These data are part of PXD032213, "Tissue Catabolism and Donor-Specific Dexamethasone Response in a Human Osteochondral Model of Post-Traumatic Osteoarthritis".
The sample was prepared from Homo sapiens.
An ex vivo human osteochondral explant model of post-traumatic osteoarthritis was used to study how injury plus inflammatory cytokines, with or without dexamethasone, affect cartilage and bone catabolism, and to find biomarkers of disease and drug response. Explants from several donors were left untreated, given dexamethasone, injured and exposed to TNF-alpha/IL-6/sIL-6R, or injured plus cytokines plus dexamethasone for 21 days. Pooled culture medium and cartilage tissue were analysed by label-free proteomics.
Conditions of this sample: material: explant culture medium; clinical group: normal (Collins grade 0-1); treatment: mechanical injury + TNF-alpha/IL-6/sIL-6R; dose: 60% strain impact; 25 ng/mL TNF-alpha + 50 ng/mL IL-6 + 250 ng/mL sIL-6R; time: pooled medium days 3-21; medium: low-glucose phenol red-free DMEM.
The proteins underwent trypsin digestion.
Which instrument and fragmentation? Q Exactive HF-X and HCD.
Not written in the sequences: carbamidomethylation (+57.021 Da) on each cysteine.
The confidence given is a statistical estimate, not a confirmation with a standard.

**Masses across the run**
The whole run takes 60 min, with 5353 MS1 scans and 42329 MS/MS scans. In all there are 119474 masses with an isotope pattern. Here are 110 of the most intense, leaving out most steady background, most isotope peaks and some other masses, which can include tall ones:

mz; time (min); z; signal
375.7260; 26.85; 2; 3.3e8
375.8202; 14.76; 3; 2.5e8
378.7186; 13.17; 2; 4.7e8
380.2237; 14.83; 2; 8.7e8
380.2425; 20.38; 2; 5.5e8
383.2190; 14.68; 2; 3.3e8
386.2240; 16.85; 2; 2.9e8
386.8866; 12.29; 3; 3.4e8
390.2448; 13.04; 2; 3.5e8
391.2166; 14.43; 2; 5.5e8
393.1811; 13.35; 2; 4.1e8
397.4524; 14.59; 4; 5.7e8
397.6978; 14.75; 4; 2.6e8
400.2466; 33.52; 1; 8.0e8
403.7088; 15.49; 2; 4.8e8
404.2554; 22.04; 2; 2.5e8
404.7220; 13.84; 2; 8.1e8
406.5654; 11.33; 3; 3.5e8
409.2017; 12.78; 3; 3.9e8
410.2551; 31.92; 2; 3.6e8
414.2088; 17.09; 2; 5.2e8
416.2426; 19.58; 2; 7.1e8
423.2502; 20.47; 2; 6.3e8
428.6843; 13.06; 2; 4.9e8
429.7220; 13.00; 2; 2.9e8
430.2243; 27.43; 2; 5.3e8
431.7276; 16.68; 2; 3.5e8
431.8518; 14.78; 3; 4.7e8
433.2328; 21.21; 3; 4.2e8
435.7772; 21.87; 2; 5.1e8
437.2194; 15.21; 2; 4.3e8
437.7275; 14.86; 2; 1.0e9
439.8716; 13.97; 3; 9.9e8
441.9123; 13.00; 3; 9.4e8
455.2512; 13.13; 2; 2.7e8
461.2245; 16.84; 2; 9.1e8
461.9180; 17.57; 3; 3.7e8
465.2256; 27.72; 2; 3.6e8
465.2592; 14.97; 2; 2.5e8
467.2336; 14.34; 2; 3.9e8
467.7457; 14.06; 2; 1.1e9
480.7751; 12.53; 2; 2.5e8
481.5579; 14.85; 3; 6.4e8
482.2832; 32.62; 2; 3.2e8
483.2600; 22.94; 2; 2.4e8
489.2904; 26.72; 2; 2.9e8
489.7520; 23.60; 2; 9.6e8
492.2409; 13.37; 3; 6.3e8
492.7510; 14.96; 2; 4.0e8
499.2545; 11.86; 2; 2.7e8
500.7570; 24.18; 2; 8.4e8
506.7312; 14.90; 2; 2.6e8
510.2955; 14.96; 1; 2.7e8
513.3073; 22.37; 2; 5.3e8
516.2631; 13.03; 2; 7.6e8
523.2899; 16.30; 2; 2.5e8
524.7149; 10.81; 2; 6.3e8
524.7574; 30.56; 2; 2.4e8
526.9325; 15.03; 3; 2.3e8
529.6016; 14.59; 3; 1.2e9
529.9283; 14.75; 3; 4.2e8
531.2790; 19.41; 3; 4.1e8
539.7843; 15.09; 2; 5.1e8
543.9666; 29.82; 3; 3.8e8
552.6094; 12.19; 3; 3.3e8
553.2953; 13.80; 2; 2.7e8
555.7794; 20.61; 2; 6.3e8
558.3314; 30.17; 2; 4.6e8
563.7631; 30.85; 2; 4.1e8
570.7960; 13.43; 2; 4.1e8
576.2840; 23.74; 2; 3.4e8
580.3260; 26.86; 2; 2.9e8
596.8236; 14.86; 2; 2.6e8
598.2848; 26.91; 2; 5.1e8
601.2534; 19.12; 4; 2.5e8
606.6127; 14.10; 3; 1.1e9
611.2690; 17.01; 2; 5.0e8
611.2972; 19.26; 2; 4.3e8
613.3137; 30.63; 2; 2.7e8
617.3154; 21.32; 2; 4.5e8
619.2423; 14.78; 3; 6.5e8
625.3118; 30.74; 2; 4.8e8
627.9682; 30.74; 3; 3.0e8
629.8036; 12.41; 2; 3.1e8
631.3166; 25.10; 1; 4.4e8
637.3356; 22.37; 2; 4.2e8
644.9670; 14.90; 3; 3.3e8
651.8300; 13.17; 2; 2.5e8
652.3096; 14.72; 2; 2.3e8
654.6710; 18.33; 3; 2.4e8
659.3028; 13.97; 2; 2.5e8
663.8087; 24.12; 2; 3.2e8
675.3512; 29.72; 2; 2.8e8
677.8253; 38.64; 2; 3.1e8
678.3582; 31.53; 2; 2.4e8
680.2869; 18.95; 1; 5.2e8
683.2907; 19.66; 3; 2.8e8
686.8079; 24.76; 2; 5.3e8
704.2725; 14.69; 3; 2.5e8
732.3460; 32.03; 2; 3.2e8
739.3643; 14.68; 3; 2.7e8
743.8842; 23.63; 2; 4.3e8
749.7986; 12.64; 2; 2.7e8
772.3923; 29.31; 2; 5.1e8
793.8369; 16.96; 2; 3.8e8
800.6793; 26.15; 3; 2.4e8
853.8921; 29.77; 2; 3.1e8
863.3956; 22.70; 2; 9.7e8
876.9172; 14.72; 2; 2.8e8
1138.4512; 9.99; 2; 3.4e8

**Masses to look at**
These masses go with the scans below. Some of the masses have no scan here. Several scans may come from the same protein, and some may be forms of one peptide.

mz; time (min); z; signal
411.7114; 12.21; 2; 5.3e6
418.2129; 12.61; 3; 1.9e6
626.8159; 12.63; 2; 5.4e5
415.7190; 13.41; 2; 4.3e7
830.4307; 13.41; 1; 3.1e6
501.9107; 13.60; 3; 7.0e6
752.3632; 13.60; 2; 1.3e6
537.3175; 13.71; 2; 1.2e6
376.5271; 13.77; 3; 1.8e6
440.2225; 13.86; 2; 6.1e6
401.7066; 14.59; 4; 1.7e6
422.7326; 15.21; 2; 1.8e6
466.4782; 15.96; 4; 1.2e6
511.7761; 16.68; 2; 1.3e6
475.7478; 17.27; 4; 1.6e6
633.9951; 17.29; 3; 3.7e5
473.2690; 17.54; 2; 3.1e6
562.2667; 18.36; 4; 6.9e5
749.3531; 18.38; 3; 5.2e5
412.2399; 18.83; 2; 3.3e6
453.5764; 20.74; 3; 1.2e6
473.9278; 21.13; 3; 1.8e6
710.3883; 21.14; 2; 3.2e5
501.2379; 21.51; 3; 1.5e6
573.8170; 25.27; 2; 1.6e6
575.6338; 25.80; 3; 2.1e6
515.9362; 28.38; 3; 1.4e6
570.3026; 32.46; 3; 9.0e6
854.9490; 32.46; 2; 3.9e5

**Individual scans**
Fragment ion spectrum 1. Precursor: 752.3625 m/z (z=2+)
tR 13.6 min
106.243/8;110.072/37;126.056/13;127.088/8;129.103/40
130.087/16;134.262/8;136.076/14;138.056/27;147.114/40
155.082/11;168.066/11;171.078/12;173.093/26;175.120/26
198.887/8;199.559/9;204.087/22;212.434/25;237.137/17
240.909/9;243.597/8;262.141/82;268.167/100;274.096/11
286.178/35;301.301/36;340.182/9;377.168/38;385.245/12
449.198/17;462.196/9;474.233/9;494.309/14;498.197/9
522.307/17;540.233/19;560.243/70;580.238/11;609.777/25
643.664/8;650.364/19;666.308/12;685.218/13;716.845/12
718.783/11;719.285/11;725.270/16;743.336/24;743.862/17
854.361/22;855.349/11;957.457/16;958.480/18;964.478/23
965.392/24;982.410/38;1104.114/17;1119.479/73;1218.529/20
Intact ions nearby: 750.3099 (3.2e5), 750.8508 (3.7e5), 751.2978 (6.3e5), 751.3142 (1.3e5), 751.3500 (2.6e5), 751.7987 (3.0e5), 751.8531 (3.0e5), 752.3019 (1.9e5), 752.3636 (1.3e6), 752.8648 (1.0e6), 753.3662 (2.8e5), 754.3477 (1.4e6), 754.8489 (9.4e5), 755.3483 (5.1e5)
Annotated peaks:
* 147.114 = y1+ +K
* 262.141 = y2+ +D
* 377.168 = y3+ +D
* 540.233 = y4+ +Y
* 854.361 = y7+ +DQA
* 982.410 = y8+ +Q
* 1119.479 = y9+ +H
* 560.243 = y9++
* 1218.529 = y10+ +V
* 609.777 = y10++
* 716.845 = y12++ +TI
* 173.093 = b2+ +AT
* 286.178 = b3+ +I
* 385.245 = b4+ +V
* 522.307 = b5+ +H
* 650.364 = b6+ +Q
* 964.478 = b9+ +DQA
* 129.103 = y1-H2O+
* 130.087 = y1-NH3+
* 965.392 = y8-NH3+
* 155.082 = b2-H2O+
* 268.167 = b3-H2O+
* 474.233 = b9-NH3++
* 494.309 = a5+
* 237.137 = internal-VH
* 110.072 = Imm-H
* 136.076 = Imm-Y
Top candidate: ATIVHQDQAYDDK
Match probability: 0.99

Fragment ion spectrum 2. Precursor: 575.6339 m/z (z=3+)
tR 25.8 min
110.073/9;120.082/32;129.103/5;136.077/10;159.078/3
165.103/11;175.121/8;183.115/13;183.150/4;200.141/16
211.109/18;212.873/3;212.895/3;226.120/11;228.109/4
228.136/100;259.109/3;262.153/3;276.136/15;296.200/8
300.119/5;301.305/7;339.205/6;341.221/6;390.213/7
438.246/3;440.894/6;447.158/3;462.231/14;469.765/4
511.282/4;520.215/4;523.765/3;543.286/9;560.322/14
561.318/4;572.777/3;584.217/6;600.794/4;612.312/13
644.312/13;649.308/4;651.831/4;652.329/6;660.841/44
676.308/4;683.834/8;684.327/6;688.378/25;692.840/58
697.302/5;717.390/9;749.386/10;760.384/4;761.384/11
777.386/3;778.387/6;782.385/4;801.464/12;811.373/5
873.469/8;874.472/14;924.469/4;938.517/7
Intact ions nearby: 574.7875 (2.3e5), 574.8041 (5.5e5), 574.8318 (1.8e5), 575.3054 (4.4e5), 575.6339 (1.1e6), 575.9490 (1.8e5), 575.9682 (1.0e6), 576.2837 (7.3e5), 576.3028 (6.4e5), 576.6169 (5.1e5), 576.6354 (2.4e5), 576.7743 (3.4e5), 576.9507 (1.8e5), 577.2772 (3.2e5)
Annotated peaks:
* 175.121 = y1+ +R
* 262.153 = y2+ +S
* 390.213 = y3+ +Q
* 560.322 = y5+ +GL
* 688.378 = y6+ +Q
* 801.464 = y7+ +I
* 938.517 = y8+ +H
* 469.765 = y8++
* 543.286 = y9++ +M(ox)
* 600.794 = y10++ +D
* 644.312 = y11++ +S
* 692.840 = y12++ +P
* 462.231 = y12+++
* 749.386 = y13++ +L
* 228.136 = b2+ +LN
* 341.221 = b3+ +L
* 511.282 = y9-CH4SO++
* 612.312 = y11-CH4SO++
* 660.841 = y12-CH4SO++
* 683.834 = y12-H2O++
* 684.327 = y12-NH3++
* 211.109 = b2-NH3+
* 200.141 = a2+
* 300.119 = internal-PSD
* 447.158 = internal-PSDM(ox)
* 584.217 = internal-PSDM(ox)H
* 697.302 = internal-PSDM(ox)HI
* 110.073 = Imm-H
Top candidate: LNLPSDM(ox)HIQGLQSR
Match probability: 0.99

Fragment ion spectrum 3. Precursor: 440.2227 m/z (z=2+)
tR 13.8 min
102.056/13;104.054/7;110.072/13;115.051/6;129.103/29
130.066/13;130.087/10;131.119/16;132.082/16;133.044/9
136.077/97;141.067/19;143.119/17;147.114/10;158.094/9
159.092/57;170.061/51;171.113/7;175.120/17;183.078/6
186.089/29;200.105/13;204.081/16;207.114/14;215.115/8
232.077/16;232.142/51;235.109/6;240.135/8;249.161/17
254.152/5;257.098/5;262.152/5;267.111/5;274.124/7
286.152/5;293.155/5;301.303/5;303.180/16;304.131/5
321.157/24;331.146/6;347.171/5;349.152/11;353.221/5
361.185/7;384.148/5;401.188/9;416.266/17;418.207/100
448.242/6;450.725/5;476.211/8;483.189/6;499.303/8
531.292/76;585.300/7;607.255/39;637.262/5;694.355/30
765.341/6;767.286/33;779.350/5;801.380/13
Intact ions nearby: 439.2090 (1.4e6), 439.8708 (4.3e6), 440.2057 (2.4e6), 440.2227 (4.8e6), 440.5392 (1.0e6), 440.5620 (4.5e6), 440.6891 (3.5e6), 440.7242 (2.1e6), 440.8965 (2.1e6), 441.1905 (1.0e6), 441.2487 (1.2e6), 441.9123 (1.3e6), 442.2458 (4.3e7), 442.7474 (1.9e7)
Annotated peaks:
* 175.120 = y1+ +R
* 232.142 = y2+ +G
* 361.185 = y3+ +E
* 418.207 = y4+ +G
* 531.292 = y5+ +I
* 694.355 = y6+ +Y
* 115.051 = b2+ +GG
* 186.089 = b3+ +A
* 349.152 = b4+ +Y
* 215.115 = y2-NH3+
* 331.146 = b4-H2O+
* 158.094 = a3+
* 321.157 = a4+
* 143.119 = internal-IG-CO
* 171.113 = internal-IG
* 207.114 = internal-AY-CO
* 235.109 = internal-AY
* 102.056 = Imm-E
* 136.077 = Imm-Y
Top candidate: GGAYIGEGR
Match probability: 0.99

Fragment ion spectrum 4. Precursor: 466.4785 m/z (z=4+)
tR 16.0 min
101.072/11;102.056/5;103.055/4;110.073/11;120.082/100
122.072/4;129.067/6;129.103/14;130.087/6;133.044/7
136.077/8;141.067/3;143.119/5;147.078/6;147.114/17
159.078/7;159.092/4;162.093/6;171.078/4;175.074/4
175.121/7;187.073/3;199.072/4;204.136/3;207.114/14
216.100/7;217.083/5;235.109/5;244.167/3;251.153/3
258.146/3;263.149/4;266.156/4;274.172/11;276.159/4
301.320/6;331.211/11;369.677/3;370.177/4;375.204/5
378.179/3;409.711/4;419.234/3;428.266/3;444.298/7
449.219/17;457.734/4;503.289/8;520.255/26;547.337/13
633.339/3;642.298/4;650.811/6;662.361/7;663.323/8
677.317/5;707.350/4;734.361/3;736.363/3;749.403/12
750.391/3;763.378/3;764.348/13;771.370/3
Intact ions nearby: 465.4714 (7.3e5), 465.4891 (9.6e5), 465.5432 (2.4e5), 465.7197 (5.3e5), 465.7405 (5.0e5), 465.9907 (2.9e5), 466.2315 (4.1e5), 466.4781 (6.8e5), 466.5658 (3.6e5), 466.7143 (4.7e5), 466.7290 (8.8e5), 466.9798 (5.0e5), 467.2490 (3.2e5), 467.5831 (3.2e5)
Annotated peaks:
* 147.114 = y1+ +K
* 244.167 = y2+ +P
* 547.337 = y4+ +FR
* 274.172 = y4++
* 662.361 = y5+ +D
* 749.403 = y6+ +S
* 375.204 = y6++
* 650.811 = y11++
* 707.350 = y12++ +I
* 235.109 = b2+ +FS
* 129.103 = y1-H2O+
* 130.087 = y1-NH3+
* 642.298 = y11-NH3++
* 207.114 = a2+
* 147.078 = internal-SS-CO
* 175.074 = internal-SS
* 216.100 = internal-SQ
* 251.153 = internal-IH
* 101.072 = Imm-Q
* 110.073 = Imm-H
* 120.082 = Imm-F
Top candidate: FSSQIHNN(deam)GQSDFRPK
Match probability: 0.75
Alternative assignments: FSSQIHN(deam)NGQSDFRPK [0.20]
These differ only in where the modification sits.

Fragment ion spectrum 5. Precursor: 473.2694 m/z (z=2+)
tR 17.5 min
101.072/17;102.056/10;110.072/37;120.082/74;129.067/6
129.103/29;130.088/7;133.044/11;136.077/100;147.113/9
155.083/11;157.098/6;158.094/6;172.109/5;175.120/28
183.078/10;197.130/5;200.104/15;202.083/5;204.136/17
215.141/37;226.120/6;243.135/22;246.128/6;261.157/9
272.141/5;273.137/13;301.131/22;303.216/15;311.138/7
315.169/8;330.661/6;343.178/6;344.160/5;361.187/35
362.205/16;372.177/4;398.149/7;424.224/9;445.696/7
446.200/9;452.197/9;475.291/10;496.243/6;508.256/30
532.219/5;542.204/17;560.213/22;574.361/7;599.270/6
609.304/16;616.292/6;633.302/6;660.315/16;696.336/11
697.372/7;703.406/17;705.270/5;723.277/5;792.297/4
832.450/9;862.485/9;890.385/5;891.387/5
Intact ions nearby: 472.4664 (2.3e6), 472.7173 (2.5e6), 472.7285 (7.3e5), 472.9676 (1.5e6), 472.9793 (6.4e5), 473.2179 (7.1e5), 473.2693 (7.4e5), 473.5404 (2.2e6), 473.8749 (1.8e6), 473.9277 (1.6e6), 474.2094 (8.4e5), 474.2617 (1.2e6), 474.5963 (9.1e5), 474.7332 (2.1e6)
Annotated peaks:
* 147.113 = y1+ +K
* 261.157 = y2+ +N
* 362.205 = y3+ +T
* 475.291 = y4+ +L
* 574.361 = y5+ +V
* 703.406 = y6+ +E
* 832.450 = y7+ +E
* 243.135 = b2+ +LE
* 372.177 = b3+ +E
* 129.103 = y1-H2O+
* 130.088 = y1-NH3+
* 215.141 = a2+
* 102.056 = Imm-E
Top candidate: LEEVLTNK
Match probability: 0.99

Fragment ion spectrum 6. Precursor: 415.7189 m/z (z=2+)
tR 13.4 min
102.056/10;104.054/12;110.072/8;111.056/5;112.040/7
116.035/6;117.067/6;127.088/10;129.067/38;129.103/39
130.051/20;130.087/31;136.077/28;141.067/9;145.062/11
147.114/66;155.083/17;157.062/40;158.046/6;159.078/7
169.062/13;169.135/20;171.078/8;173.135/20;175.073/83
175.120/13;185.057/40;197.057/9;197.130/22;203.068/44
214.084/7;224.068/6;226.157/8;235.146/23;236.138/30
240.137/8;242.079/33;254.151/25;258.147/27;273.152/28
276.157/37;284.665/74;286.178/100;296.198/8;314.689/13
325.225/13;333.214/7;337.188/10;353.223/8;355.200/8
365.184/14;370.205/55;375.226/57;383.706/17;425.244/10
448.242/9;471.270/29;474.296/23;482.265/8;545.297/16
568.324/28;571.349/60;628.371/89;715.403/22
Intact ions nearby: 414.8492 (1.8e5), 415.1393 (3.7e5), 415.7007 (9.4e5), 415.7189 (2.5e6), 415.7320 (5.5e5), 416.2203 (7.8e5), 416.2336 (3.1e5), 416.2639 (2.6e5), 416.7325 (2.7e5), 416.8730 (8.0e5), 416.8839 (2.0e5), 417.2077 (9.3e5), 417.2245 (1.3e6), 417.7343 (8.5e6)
Annotated peaks:
* 147.114 = y1+ +K
* 276.157 = y2+ +E
* 448.242 = y4+ +AT
* 545.297 = y5+ +P
* 273.152 = y5++
* 715.403 = y7+ +GL
* 129.103 = y1-H2O+
* 130.087 = y1-NH3+
* 365.184 = b4-H2O+
* 145.062 = a2+
* 258.147 = a3+
* 102.056 = Imm-E
Top candidate: DGLPATEK
Match probability: 0.99

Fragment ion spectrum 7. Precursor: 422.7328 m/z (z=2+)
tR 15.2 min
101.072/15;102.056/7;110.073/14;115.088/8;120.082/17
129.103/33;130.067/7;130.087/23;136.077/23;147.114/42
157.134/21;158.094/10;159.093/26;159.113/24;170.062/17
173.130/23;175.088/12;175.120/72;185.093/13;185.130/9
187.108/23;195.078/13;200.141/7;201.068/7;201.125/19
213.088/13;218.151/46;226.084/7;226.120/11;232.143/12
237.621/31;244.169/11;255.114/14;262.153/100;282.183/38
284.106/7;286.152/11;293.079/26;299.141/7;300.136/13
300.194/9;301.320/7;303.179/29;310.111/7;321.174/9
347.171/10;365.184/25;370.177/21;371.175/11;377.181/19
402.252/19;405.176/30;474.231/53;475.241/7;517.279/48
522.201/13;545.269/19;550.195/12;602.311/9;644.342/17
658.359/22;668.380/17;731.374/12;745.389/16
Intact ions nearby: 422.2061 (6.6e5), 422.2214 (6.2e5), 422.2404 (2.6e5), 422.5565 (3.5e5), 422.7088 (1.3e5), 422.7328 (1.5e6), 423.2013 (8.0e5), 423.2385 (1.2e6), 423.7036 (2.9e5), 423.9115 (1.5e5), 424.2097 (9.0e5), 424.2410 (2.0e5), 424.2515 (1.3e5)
Annotated peaks:
* 175.120 = y1+ +R
* 262.153 = y2+ +S
* 377.181 = y3+ +N(deam)
* 474.231 = y4+ +P
* 237.621 = y4++
* 545.269 = y5+ +A
* 658.359 = y6+ +L
* 745.389 = y7+ +S
* 187.108 = b2+ +VS
* 300.194 = b3+ +L
* 158.094 = y1-NH3+
* 282.183 = b3-H2O+
* 159.113 = a2+
Top candidate: VSLAPN(deam)SR
Match probability: 0.99

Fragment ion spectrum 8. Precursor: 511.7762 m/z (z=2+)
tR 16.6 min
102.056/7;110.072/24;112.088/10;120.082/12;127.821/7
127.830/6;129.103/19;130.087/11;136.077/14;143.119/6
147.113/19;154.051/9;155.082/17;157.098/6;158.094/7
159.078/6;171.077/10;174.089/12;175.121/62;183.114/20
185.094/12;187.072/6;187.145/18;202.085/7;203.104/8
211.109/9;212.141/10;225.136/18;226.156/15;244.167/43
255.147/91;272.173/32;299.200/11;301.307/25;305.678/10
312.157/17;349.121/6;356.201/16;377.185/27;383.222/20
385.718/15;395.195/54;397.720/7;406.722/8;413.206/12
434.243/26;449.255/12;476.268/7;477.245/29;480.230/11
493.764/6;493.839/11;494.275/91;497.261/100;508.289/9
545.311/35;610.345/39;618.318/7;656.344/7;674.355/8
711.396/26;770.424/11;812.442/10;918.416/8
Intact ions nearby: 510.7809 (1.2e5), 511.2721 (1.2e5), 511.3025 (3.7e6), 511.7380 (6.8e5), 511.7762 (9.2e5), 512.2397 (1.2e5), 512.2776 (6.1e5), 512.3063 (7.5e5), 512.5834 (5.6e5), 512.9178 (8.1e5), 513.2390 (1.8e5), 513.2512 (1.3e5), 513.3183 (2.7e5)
Annotated peaks:
* 175.121 = y1+ +R
* 383.222 = y3+ +AH
* 497.261 = y4+ +N
* 610.345 = y5+ +I
* 305.678 = y5++
* 711.396 = y6+ +T
* 356.201 = y6++
* 812.442 = y7+ +T
* 406.722 = y7++
* 211.109 = b2+ +(pyro)-QV
* 312.157 = b3+ +T
* 413.206 = b4+ +T
* 158.094 = y1-NH3+
* 480.230 = y4-NH3+
* 397.720 = y7-H2O++
* 395.195 = b4-H2O+
* 183.114 = a2+
* 110.072 = Imm-H
* 112.088 = Imm-R-NH3
Top candidate: (pyro)-QVTTINAHR
Match probability: 0.99

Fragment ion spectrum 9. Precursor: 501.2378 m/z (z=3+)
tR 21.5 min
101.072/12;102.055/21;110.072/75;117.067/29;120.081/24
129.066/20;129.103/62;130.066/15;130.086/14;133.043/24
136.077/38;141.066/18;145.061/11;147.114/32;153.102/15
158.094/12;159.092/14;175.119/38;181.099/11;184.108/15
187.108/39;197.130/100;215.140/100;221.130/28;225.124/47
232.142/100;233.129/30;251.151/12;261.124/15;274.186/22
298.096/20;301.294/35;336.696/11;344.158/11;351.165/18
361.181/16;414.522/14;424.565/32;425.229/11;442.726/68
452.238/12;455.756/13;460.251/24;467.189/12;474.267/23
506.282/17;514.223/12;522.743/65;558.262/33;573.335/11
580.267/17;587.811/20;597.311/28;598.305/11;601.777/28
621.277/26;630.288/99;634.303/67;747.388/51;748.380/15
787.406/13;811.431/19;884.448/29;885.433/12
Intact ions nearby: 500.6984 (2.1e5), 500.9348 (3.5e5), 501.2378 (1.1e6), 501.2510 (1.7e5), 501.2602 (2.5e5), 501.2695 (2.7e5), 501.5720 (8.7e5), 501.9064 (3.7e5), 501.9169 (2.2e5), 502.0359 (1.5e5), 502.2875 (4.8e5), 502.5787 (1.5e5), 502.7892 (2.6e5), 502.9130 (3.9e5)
Annotated peaks:
* 175.119 = y1+ +R
* 232.142 = y2+ +G
* 361.181 = y3+ +E
* 181.099 = y3++
* 474.267 = y4+ +L
* 634.303 = y5+ +C
* 747.388 = y6+ +L
* 884.448 = y7+ +H
* 442.726 = y7++
* 522.743 = y8++ +C
* 558.262 = y9++ +A
* 601.777 = y10++ +S
* 630.288 = y11++ +G
* 158.094 = y1-NH3+
* 344.158 = y3-NH3+
* 514.223 = y8-NH3++
* 621.277 = y11-H2O++
* 225.124 = b2-H2O+
* 102.055 = a1+
* 215.140 = a2+
* 117.067 = internal-GS-CO
* 145.061 = internal-GS
* 251.151 = internal-HL
* 110.072 = Imm-H
* 133.043 = Imm-C(cam)
Top candidate: ELGSACHLCLEGR
Match probability: 0.99

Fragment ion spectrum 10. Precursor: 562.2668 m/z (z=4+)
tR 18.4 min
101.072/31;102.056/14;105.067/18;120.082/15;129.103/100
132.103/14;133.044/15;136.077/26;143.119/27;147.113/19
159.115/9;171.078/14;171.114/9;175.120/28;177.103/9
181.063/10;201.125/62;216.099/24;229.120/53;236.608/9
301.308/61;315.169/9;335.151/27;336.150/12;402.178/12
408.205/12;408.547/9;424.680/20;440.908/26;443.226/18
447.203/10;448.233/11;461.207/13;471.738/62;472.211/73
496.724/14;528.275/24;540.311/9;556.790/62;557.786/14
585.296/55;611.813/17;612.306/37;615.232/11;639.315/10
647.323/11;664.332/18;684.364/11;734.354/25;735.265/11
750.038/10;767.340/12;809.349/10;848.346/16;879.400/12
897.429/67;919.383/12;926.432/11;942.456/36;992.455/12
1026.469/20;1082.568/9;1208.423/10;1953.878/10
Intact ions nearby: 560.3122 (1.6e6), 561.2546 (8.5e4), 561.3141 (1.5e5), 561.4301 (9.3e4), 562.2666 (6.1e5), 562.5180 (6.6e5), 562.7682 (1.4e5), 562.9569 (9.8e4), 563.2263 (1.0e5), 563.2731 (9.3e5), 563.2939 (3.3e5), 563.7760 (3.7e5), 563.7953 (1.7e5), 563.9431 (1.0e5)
Annotated peaks:
* 175.120 = y1+ +R
* 335.151 = y2+ +C
* 472.211 = y3+ +H
* 236.608 = y3++
* 585.296 = y4+ +I
* 684.364 = y5+ +V
* 443.226 = y7++ +SN
* 942.456 = y8+ +G
* 471.738 = y8++
* 528.275 = y9++ +L
* 556.790 = y10++ +G
* 664.332 = y12++ +SQ
* 848.346 = b7+
* 424.680 = b7++
* 919.383 = b8+ +A
* 611.813 = y11-H2O++
* 612.306 = y11-NH3++
* 879.400 = b17-NH3++
* 315.169 = internal-GLGS
* 101.072 = Imm-Q
* 102.056 = Imm-E
* 133.044 = Imm-C(cam)
Top candidate: IKCEDSDASQGLGSNVIHCR
Match probability: 0.99

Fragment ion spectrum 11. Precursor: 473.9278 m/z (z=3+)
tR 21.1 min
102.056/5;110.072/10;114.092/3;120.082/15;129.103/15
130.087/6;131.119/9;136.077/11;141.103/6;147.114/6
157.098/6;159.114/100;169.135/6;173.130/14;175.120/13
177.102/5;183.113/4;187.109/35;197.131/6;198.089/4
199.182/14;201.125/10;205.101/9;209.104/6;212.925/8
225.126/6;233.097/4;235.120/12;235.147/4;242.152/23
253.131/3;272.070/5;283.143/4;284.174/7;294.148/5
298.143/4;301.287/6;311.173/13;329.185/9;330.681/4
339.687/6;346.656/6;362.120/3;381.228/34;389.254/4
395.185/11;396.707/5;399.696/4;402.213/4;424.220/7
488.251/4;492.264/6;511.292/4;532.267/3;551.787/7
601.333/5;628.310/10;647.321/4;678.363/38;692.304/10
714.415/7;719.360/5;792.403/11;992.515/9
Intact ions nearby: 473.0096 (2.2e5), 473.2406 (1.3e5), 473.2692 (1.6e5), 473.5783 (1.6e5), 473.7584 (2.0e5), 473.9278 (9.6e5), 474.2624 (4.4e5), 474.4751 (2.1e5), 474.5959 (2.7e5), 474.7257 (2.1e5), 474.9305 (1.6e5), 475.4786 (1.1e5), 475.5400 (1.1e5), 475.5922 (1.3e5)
Annotated peaks:
* 147.114 = y1+ +K
* 284.174 = y2+ +H
* 381.228 = y3+ +P
* 678.363 = y6+ +PAE
* 339.687 = y6++
* 792.403 = y7+ +N
* 396.707 = y7++
* 992.515 = y9+ +SI
* 187.109 = b2+ +SV
* 129.103 = y1-H2O+
* 130.087 = y1-NH3+
* 492.264 = y4-H2O+
* 330.681 = y6-H2O++
* 488.251 = y9-NH3++
* 551.787 = y10-H2O++
* 159.114 = a2+
* 173.130 = internal-SI-CO
* 183.113 = internal-SI-H2O
* 201.125 = internal-SI
* 235.120 = internal-PH
* 242.152 = internal-LQ
* 283.143 = internal-NPA
* 298.143 = internal-PAE
* 311.173 = internal-LQS-H2O
* 329.185 = internal-LQS
* 102.056 = Imm-E
* 110.072 = Imm-H
Top candidate: SVLQSINPAEPHK
Match probability: 0.99

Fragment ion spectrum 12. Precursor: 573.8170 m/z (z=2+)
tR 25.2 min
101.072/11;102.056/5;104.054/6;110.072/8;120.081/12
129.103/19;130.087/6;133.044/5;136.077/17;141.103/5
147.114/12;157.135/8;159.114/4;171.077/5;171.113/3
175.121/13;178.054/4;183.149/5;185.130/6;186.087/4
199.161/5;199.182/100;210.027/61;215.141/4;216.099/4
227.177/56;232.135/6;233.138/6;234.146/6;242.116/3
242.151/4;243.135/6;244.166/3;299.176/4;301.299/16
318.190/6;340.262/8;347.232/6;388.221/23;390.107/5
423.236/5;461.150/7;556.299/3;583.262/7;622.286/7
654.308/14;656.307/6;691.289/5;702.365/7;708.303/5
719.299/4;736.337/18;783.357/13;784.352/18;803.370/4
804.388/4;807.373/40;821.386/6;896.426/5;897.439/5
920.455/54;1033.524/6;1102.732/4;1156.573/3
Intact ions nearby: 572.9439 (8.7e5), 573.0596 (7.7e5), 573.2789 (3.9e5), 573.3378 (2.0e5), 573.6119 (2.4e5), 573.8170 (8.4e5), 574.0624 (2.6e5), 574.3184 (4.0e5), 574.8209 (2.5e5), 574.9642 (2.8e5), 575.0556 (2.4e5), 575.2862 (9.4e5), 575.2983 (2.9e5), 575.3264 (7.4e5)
Annotated peaks:
* 147.114 = y1+ +K
* 234.146 = y2+ +S
* 347.232 = y3+ +I
* 622.286 = y5+ +CD
* 736.337 = y6+ +N
* 807.373 = y7+ +A
* 920.455 = y8+ +L
* 1033.524 = y9+ +I
* 227.177 = b2+ +LI
* 340.262 = b3+ +L
* 129.103 = y1-H2O+
* 130.087 = y1-NH3+
* 719.299 = y6-NH3+
* 199.182 = a2+
* 157.135 = internal-LA-CO
* 185.130 = internal-LA
* 186.087 = internal-AN
* 390.107 = internal-NCD
* 461.150 = internal-ANCD
* 133.044 = Imm-C(cam)
Top candidate: LILANCDISK
Match probability: 0.99

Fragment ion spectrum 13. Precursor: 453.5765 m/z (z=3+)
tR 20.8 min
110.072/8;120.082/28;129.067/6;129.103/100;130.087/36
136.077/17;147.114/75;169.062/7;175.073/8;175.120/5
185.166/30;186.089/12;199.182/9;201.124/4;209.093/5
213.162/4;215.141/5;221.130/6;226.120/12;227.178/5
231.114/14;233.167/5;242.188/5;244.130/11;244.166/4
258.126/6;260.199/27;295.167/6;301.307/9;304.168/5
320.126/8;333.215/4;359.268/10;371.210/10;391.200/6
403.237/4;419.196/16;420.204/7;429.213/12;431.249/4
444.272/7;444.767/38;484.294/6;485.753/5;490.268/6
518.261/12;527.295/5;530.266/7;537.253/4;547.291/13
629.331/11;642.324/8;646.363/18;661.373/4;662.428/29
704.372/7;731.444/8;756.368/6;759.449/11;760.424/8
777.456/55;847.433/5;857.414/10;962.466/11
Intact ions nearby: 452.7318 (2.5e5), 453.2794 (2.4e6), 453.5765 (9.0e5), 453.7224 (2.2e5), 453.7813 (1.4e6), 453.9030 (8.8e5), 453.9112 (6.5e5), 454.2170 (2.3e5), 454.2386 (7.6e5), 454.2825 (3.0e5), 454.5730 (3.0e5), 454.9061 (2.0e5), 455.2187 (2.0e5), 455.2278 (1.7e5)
Annotated peaks:
* 147.114 = y1+ +K
* 333.215 = y3+ +SV
* 527.295 = y5+ +GH
* 642.324 = y6+ +N(deam)
* 756.368 = y7+ +N
* 857.414 = y8+ +T
* 429.213 = y8++
* 485.753 = y9++ +L
* 129.103 = y1-H2O+
* 130.087 = y1-NH3+
* 420.204 = y8-H2O++
* 258.126 = b2-H2O+
* 371.210 = b3-H2O+
* 484.294 = b4-H2O+
* 110.072 = Imm-H
* 120.082 = Imm-F
Top candidate: QFLLTNN(deam)GHSVK
Match probability: 0.98

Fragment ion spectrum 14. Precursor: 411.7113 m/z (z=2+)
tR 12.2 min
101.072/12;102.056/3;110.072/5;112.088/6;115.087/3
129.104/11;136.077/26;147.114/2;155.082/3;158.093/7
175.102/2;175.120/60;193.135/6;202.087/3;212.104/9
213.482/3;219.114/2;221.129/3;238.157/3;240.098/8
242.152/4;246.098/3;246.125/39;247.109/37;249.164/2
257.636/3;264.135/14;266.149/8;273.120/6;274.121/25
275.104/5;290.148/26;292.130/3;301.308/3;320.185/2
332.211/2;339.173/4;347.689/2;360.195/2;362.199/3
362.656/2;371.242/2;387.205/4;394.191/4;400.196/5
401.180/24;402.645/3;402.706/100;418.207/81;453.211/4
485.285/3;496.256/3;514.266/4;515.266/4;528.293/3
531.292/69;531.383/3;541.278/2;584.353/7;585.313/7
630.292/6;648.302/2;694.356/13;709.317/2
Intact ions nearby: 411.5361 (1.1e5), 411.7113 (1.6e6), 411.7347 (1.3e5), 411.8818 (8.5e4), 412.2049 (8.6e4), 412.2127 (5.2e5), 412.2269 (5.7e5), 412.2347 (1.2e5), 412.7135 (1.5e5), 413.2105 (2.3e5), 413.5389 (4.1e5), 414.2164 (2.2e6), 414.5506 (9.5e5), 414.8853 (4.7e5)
Compared with scan 3, the neutral mass is about 57.02 Da lighter. Recurring here: that scan's y1+, y4+, y5+ and y6+. Shifted by that mass: that scan's b4+ to 292.130 (b3+ here).
Annotated peaks:
* 175.120 = y1+ +R
* 418.207 = y4+ +GEG
* 531.292 = y5+ +I
* 266.149 = y5++
* 694.356 = y6+ +Y
* 292.130 = b3+ +GAY
* 648.302 = b7+
* 158.093 = y1-NH3+
* 400.196 = y4-H2O+
* 401.180 = y4-NH3+
* 514.266 = y5-NH3+
* 257.636 = y5-NH3++
* 274.121 = b3-H2O+
* 387.205 = b4-H2O+
* 630.292 = b7-H2O+
* 101.072 = a2+
* 264.135 = a3+
* 402.706 = p-H2O++
* 102.056 = Imm-E
* 112.088 = Imm-R-NH3
* 136.077 = Imm-Y
Top candidate: GAYIGEGR
Match probability: 0.90

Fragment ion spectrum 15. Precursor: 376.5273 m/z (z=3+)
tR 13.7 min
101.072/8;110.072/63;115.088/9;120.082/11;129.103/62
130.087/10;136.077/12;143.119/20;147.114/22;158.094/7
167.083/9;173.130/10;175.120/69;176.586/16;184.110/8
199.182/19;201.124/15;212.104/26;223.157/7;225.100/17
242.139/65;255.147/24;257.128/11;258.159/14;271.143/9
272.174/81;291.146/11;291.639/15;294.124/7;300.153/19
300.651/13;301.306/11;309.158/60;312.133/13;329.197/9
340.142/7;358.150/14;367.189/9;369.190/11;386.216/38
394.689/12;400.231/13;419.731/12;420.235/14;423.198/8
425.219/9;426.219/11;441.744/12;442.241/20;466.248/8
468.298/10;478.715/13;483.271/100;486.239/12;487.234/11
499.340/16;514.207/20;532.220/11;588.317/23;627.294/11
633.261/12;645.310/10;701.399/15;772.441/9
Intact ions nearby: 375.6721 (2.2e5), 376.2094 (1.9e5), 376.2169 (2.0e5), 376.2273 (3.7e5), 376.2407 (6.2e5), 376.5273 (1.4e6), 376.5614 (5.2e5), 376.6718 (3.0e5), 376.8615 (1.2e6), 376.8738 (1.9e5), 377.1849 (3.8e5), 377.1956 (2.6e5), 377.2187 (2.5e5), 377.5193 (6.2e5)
Annotated peaks:
* 175.120 = y1+ +R
* 272.174 = y2+ +P
* 386.216 = y3+ +N
* 483.271 = y4+ +P
* 242.139 = y4++
* 358.150 = b3+ +GYH
* 532.220 = b5+ +SS
* 645.310 = b6+ +L
* 158.094 = y1-NH3+
* 255.147 = y2-NH3+
* 369.190 = y3-NH3+
* 466.248 = y4-NH3+
* 340.142 = b3-H2O+
* 514.207 = b5-H2O+
* 627.294 = b6-H2O+
* 173.130 = internal-SL-CO
* 184.110 = internal-PN-CO
* 201.124 = internal-SL
* 212.104 = internal-PN
* 225.100 = internal-HS
* 294.124 = internal-HSS-H2O
* 309.158 = internal-PNP
* 312.133 = internal-HSS
* 425.219 = internal-HSSL
* 110.072 = Imm-H
* 136.077 = Imm-Y
Top candidate: GYHSSLPNPR
Match probability: 0.99

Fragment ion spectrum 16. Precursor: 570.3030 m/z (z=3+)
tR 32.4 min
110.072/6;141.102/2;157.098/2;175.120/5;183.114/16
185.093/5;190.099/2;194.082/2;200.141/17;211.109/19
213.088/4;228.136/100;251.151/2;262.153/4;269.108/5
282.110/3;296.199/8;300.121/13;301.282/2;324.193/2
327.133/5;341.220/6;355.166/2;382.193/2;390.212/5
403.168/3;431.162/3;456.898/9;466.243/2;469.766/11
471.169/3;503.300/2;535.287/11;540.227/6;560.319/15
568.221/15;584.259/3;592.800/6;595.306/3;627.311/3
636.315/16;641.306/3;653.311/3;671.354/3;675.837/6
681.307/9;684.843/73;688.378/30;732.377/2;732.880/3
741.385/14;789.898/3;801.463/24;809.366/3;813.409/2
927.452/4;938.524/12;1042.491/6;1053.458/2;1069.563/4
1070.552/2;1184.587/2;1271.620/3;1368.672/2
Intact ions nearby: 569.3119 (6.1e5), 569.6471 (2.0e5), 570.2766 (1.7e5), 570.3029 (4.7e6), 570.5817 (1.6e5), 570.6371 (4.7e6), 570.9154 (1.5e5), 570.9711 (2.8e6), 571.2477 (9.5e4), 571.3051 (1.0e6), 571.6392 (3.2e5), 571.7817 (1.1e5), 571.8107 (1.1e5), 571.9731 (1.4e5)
Relative to scan 2, this peptide measures about 15.99 Da lighter. Recurring here: that scan's y1+, y2+, y3+, y5+, y6+, y7+, y8+ and y8++. Shifted by that mass, divided by the ion's charge: that scan's y9++ to 535.287, y10++ to 592.800, y11++ to 636.315, y12++ to 684.843, y12+++ to 456.898.
Annotated peaks:
* 175.120 = y1+ +R
* 262.153 = y2+ +S
* 390.212 = y3+ +Q
* 503.300 = y4+ +L
* 560.319 = y5+ +G
* 688.378 = y6+ +Q
* 801.463 = y7+ +I
* 938.524 = y8+ +H
* 469.766 = y8++
* 1069.563 = y9+ +M
* 535.287 = y9++
* 1184.587 = y10+ +D
* 592.800 = y10++
* 1271.620 = y11+ +S
* 636.315 = y11++
* 1368.672 = y12+ +P
* 684.843 = y12++
* 456.898 = y12+++
* 741.385 = y13++ +L
* 228.136 = b2+ +LN
* 341.220 = b3+ +L
* 671.354 = y6-NH3+
* 627.311 = y11-H2O++
* 675.837 = y12-H2O++
* 732.377 = y13-H2O++
* 789.898 = y14-NH3++
* 211.109 = b2-NH3+
* 324.193 = b3-NH3+
* 200.141 = a2+
* 157.098 = internal-PS-CO
* 185.093 = internal-PS
* 251.151 = internal-HI
* 269.108 = internal-MH
* 282.110 = internal-PSD-H2O
* 300.121 = internal-PSD
* 382.193 = internal-MHI
* 431.162 = internal-PSDM
* 471.169 = internal-SDMH
* 568.221 = internal-PSDMH
* 681.307 = internal-PSDMHI
* 110.072 = Imm-H
* 732.880 = y13-H2O++ iso1
Top candidate: LNLPSDMHIQGLQSR
Match probability: 0.99

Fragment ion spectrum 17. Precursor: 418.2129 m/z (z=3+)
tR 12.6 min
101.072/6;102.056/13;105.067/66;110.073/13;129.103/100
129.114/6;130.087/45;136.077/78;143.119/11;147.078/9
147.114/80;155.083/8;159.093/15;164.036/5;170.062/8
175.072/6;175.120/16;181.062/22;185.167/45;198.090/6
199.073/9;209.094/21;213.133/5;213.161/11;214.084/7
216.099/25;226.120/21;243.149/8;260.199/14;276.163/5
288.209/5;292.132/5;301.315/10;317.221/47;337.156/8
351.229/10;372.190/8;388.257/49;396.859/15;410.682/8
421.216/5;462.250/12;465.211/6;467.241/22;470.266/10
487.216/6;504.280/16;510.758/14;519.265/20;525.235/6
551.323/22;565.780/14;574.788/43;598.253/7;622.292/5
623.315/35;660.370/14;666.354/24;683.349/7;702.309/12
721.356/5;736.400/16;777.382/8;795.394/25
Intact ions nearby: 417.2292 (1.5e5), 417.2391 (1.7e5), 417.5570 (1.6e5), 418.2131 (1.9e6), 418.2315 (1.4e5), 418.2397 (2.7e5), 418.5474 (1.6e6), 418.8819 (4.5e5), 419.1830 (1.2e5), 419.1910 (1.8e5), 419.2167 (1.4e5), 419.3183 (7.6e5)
Annotated peaks:
* 147.114 = y1+ +K
* 260.199 = y2+ +L
* 317.221 = y3+ +G
* 388.257 = y4+ +A
* 551.323 = y5+ +Y
* 276.163 = y5++
* 666.354 = y6+ +D
* 795.394 = y7+ +E
* 462.250 = y8++ +K
* 519.265 = y9++ +N
* 216.099 = b2+ +SQ
* 702.309 = b6+
* 129.103 = y1-H2O+
* 130.087 = y1-NH3+
* 777.382 = y7-H2O+
* 510.758 = y9-NH3++
* 574.788 = y10-NH3++
* 198.090 = b2-H2O+
* 199.073 = b2-NH3+
* 243.149 = internal-NK
* 292.132 = internal-YAG
* 372.190 = internal-NKE
* 487.216 = internal-NKED
* 101.072 = Imm-Q
* 102.056 = Imm-E
* 136.077 = Imm-Y
Top candidate: SQNKEDYAGLK
Match probability: 0.99

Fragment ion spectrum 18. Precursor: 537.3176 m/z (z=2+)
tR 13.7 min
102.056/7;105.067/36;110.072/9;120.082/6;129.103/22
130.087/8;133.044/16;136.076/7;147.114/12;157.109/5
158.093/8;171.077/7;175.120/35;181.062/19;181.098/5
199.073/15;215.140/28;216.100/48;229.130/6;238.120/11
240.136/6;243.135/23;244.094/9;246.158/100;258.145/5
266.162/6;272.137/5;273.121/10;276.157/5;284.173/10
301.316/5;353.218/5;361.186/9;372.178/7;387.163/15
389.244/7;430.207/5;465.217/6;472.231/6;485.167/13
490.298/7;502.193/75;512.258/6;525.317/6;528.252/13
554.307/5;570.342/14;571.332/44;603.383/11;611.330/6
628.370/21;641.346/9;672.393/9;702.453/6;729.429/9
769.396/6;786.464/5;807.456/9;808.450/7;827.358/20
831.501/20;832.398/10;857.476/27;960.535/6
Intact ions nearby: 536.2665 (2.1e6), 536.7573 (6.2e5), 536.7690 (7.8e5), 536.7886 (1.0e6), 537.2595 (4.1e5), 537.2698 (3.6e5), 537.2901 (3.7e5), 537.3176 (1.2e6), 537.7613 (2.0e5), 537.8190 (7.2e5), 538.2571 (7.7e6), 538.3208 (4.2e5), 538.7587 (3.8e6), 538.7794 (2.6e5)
Compared with scan 5, the neutral mass is about 128.10 Da heavier. Shared peaks include scan 5's b2+, b3+ and y1+. Shifted by that mass: scan 5's y2+ to 389.244 (y3+ here), y3+ to 490.298 (y4+ here), y4+ to 603.383 (y5+ here), y5+ to 702.453 (y6+ here), y6+ to 831.501 (y7+ here).
Annotated peaks:
* 147.114 = y1+ +K
* 389.244 = y3+ +NK
* 490.298 = y4+ +T
* 603.383 = y5+ +L
* 702.453 = y6+ +V
* 831.501 = y7+ +E
* 960.535 = y8+ +E
* 243.135 = b2+ +LE
* 372.178 = b3+ +E
* 129.103 = y1-H2O+
* 130.087 = y1-NH3+
* 215.140 = a2+
* 102.056 = Imm-E
Top candidate: LEEVLTNKK
Match probability: 0.90

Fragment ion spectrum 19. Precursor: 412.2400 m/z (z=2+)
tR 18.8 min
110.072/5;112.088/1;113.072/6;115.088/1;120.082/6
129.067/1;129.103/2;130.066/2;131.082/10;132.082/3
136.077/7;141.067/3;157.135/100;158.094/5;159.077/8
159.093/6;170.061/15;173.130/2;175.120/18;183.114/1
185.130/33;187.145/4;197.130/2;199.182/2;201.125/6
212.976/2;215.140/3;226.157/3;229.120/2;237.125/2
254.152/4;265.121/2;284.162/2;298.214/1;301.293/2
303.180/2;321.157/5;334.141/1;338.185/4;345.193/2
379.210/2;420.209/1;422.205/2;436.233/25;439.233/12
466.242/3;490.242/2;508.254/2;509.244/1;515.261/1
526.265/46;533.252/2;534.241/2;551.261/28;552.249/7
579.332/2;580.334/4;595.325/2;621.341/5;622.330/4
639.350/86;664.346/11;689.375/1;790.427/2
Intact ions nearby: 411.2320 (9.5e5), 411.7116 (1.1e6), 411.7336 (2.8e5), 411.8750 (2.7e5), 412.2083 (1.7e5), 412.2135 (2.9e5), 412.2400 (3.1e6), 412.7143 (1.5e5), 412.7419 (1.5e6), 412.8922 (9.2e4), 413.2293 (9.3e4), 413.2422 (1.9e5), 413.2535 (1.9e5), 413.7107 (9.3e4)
Annotated peaks:
* 175.120 = y1+ +R
* 338.185 = y2+ +Y
* 439.233 = y3+ +T
* 526.265 = y4+ +S
* 639.350 = y5+ +L
* 185.130 = b2+ +AI
* 298.214 = b3+ +L
* 158.094 = y1-NH3+
* 321.157 = y2-NH3+
* 422.205 = y3-NH3+
* 508.254 = y4-H2O+
* 509.244 = y4-NH3+
* 621.341 = y5-H2O+
* 622.330 = y5-NH3+
* 157.135 = a2+
* 173.130 = internal-LS-CO
* 183.114 = internal-LS-H2O
* 201.125 = internal-LS
* 237.125 = internal-TY-CO
* 265.121 = internal-TY
* 112.088 = Imm-R-NH3
* 136.077 = Imm-Y
Top candidate: AILSTYR
Match probability: 0.99

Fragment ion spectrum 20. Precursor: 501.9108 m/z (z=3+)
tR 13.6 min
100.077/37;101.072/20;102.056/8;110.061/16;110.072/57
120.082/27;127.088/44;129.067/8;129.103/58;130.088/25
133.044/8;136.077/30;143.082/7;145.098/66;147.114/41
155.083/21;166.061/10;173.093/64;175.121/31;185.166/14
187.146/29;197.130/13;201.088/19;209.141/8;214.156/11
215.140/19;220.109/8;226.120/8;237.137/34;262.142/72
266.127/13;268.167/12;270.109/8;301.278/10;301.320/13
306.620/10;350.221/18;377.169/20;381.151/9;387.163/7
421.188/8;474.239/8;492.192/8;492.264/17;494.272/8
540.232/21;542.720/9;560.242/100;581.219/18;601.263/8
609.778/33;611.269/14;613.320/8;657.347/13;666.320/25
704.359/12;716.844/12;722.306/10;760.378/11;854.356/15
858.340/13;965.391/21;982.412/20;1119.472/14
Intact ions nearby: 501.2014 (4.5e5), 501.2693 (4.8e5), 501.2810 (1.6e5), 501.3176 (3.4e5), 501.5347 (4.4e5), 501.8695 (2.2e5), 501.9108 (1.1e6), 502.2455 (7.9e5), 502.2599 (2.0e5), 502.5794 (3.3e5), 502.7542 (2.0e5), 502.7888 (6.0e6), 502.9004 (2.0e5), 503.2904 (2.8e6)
The same neutral mass as scan 1, in a different charge state and at about the same time. Shared peaks include that scan's y3+, y4+, y7+, y8+, y9+, y9++, y10++ and y12++.
Annotated peaks:
* 147.114 = y1+ +K
* 262.142 = y2+ +D
* 377.169 = y3+ +D
* 540.232 = y4+ +Y
* 611.269 = y5+ +A
* 854.356 = y7+ +DQ
* 982.412 = y8+ +Q
* 1119.472 = y9+ +H
* 560.242 = y9++
* 609.778 = y10++ +V
* 666.320 = y11++ +I
* 716.844 = y12++ +T
* 173.093 = b2+ +AT
* 129.103 = y1-H2O+
* 130.088 = y1-NH3+
* 722.306 = y6-NH3+
* 965.391 = y8-NH3+
* 601.263 = y10-NH3++
* 155.083 = b2-H2O+
* 268.167 = b3-H2O+
* 474.239 = b9-NH3++
* 145.098 = a2+
* 187.146 = internal-TI-CO
* 197.130 = internal-TI-H2O
* 209.141 = internal-VH-CO
* 215.140 = internal-TI
* 237.137 = internal-VH
* 266.127 = internal-HQ
* 350.221 = internal-IVH
* 381.151 = internal-HQD
* 101.072 = Imm-Q
* 110.072 = Imm-H
* 136.077 = Imm-Y
Top candidate: ATIVHQDQAYDDK
Match probability: 0.99

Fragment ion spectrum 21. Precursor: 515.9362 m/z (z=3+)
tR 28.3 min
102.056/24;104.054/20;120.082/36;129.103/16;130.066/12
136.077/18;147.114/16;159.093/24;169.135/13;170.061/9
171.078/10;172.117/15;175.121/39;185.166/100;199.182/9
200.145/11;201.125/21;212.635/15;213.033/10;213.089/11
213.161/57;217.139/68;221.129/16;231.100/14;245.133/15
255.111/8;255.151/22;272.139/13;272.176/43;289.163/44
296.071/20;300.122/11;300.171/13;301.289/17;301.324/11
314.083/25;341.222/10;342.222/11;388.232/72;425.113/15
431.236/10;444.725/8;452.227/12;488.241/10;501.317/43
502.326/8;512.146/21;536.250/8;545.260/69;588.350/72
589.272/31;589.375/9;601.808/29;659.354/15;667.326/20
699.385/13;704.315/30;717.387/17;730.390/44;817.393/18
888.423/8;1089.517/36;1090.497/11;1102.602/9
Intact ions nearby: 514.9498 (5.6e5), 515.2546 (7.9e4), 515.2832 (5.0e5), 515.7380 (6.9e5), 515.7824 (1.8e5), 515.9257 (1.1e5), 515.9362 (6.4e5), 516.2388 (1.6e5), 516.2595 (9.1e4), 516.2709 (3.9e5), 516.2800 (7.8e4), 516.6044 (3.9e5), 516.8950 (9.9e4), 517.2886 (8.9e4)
Annotated peaks:
* 175.121 = y1+ +R
* 452.227 = y3+ +NY
* 704.315 = y5+ +N(deam)H
* 817.393 = y6+ +L
* 444.725 = y7++ +A
* 488.241 = y8++ +S
* 1089.517 = y10+ +GG
* 545.260 = y10++
* 601.808 = y11++ +L
* 667.326 = y12++ +M
* 213.161 = b2+ +VL
* 536.250 = y10-H2O++
* 185.166 = a2+
* 104.054 = Imm-M
* 136.077 = Imm-Y
Top candidate: VLMLGGSALN(deam)HNYR
Match probability: 0.95

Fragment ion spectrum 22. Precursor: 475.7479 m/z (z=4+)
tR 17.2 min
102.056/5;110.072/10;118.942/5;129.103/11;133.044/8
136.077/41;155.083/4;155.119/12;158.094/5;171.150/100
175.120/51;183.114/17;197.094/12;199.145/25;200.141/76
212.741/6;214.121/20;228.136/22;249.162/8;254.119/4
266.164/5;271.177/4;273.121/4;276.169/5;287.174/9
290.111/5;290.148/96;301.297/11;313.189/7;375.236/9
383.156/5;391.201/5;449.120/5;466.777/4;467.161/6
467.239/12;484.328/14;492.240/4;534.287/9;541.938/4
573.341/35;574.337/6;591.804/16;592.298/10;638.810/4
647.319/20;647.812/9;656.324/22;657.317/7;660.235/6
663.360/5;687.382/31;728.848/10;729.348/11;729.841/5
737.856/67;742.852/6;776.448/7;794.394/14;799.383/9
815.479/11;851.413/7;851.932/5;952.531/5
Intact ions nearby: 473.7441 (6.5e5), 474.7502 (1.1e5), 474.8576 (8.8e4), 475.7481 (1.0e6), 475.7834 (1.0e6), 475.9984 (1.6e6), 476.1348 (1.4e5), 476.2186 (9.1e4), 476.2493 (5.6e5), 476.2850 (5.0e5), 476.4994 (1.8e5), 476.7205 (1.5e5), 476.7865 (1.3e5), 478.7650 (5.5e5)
Annotated peaks:
* 175.120 = y1+ +R
* 276.169 = y2+ +T
* 375.236 = y3+ +V
* 573.341 = y5+ +PT
* 287.174 = y5++
* 687.382 = y6+ +N
* 815.479 = y7+ +K
* 952.531 = y8+ +H
* 534.287 = y9++ +D
* 591.804 = y10++ +D
* 656.324 = y11++ +E
* 737.856 = y12++ +Y
* 492.240 = y12+++
* 794.394 = y13++ +L
* 851.413 = y14++ +N
* 199.145 = b2+ +VV
* 313.189 = b3+ +N
* 158.094 = y1-NH3+
* 647.319 = y11-H2O++
* 647.812 = y11-NH3++
* 728.848 = y12-H2O++
* 729.348 = y12-NH3++
* 171.150 = a2+
* 200.141 = internal-NL-CO
* 214.121 = internal-VN
* 228.136 = internal-NL
* 266.164 = internal-HK
* 391.201 = internal-NLY
* 102.056 = Imm-E
* 110.072 = Imm-H
* 136.077 = Imm-Y
Top candidate: VVNLYEDDHKNPTVTR
Match probability: 0.99

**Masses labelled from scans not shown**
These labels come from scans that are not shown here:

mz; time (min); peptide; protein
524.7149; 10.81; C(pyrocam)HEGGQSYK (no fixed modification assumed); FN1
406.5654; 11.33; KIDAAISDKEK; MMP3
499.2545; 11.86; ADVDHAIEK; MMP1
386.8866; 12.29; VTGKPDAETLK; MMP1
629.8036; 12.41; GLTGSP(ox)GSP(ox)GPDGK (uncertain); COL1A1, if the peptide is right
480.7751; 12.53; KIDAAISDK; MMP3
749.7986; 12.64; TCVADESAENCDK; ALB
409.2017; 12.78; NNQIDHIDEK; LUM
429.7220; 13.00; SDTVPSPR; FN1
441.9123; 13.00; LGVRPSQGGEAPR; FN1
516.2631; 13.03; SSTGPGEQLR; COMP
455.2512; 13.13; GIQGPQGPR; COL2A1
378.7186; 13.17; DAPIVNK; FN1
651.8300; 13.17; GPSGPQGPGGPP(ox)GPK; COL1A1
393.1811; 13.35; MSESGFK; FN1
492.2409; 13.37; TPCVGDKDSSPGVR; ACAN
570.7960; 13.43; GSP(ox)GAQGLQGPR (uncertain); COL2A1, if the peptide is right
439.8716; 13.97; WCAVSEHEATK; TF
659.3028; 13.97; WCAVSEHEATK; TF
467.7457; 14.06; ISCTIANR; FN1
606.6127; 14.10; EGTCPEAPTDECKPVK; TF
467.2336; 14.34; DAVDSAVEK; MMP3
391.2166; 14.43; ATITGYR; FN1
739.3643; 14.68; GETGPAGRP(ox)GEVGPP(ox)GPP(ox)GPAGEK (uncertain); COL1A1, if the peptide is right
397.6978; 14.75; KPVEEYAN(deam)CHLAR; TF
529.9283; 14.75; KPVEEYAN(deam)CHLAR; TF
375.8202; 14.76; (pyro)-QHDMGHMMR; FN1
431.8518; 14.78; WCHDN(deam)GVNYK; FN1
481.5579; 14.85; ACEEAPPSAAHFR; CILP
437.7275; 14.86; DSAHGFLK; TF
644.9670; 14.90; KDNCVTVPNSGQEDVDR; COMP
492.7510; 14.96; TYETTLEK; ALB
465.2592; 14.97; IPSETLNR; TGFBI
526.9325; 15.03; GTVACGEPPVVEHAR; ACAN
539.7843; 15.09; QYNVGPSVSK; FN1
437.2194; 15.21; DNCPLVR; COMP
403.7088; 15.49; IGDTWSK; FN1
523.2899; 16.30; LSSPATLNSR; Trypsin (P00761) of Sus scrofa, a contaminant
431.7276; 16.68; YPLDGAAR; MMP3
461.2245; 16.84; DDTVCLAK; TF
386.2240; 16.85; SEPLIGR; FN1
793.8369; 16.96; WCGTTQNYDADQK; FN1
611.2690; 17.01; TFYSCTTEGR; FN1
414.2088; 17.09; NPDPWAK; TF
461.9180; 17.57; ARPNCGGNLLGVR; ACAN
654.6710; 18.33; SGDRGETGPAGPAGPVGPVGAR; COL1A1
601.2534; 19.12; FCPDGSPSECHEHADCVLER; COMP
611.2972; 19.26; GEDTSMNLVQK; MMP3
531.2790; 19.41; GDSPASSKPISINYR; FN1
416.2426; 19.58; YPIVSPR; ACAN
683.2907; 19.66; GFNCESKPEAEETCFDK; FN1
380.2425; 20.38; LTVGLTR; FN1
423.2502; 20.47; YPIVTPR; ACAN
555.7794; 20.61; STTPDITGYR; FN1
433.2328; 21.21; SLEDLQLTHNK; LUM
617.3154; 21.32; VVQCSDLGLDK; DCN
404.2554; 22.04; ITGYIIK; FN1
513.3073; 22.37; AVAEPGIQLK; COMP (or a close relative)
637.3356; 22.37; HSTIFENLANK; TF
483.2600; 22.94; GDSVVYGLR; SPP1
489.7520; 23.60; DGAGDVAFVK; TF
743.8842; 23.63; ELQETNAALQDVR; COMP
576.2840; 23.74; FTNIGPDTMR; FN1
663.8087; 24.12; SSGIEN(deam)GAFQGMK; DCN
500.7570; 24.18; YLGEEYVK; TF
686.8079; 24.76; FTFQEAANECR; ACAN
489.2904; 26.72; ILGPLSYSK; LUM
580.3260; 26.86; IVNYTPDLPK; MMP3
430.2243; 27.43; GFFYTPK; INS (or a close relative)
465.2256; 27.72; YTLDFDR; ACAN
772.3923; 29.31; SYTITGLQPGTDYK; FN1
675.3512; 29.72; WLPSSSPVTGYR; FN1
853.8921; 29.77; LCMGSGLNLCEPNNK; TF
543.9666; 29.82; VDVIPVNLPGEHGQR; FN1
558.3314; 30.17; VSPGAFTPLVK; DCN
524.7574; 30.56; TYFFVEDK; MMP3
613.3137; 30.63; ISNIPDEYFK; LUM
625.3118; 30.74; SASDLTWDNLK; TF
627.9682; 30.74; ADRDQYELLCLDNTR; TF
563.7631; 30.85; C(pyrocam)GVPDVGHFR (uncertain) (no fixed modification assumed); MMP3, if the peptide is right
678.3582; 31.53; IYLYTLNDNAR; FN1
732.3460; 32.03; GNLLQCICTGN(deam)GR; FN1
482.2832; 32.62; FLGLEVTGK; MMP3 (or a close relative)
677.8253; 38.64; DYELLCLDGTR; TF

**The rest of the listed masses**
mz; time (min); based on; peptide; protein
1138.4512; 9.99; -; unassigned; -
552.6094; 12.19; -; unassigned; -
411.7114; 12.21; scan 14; GAYIGEGR; LOXL2
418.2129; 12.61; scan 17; SQNKEDYAGLK; GSTO1
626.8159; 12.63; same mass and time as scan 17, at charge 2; SQNKEDYAGLK; GSTO1
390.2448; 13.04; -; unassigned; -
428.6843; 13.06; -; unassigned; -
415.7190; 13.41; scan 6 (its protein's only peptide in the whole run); DGLPATEK; FLT1 (rests on one peptide)
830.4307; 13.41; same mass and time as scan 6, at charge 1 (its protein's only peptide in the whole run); DGLPATEK; FLT1 (rests on one peptide)
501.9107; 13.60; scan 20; ATIVHQDQAYDDK; SEMA7A
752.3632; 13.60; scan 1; ATIVHQDQAYDDK; SEMA7A
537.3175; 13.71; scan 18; LEEVLTNKK; GSTO1
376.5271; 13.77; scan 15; GYHSSLPNPR; SEMA7A
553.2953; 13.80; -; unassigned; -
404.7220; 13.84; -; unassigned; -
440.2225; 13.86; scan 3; GGAYIGEGR; LOXL2
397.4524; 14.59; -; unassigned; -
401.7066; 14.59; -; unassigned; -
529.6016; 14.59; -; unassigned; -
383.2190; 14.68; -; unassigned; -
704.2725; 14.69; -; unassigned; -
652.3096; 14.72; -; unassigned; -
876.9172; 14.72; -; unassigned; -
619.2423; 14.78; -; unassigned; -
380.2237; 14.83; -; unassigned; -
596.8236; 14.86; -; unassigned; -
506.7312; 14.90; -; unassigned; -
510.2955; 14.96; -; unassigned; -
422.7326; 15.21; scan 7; VSLAPN(deam)SR; SEMA7A
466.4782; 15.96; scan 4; FSSQIHNN(deam)GQSDFRPK (site uncertain); LOXL2
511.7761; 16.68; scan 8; (pyro)-QVTTINAHR; PAPPA
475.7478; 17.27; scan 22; VVNLYEDDHKNPTVTR; PAPPA
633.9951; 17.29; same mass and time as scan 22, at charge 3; VVNLYEDDHKNPTVTR; PAPPA
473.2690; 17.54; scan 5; LEEVLTNK; GSTO1
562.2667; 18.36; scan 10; IKCEDSDASQGLGSNVIHCR; PAPPA
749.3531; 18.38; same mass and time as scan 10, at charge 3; IKCEDSDASQGLGSNVIHCR; PAPPA
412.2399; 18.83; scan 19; AILSTYR; LOXL2
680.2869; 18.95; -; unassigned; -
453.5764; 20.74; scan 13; QFLLTNN(deam)GHSVK; CA12
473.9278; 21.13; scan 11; SVLQSINPAEPHK; SEMA7A
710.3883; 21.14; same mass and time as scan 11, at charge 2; SVLQSINPAEPHK; SEMA7A
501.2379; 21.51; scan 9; ELGSACHLCLEGR; PAPPA
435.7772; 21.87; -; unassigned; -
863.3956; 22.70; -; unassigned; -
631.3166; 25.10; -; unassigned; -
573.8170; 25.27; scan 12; LILANCDISK; PAPPA
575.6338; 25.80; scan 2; LNLPSDM(ox)HIQGLQSR; CA12
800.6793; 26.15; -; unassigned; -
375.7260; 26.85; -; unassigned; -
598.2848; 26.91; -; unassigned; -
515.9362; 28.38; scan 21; VLMLGGSALN(deam)HNYR; PAPPA
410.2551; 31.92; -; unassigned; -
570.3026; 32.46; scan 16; LNLPSDMHIQGLQSR; CA12
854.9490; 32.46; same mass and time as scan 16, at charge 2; LNLPSDMHIQGLQSR; CA12
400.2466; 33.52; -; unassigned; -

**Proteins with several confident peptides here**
- Scans 1, 7, 11, 15 and 20: 4 peptides of Semaphorin-7A (SEMA7A, O75326). These scans cover residues 227-239, 353-362, 527-539 and 554-561 of its 666 residues.
- Scans 2, 13 and 16: 2 peptides of Carbonic anhydrase 12 (CA12, O43570). These scans cover residues 86-112 of its 354 residues.
- Scans 3, 4, 14 and 19: 4 peptides of Lysyl oxidase homolog 2 (LOXL2, Q9Y4K0). These scans cover residues 190-196, 330-338 and 599-614 of its 774 residues.
- Scans 5, 17 and 18: 3 peptides of Glutathione S-transferase omega-1 (GSTO1, P78417). These scans cover residues 133-143 and 153-161 of its 241 residues.
- Scans 8, 9, 10, 12, 21 and 22: 6 peptides of Pappalysin-1 (PAPPA, Q13219). These scans cover residues 181-189, 237-250, 357-372, 409-418, 705-717 and 1440-1459 of its 1627 residues.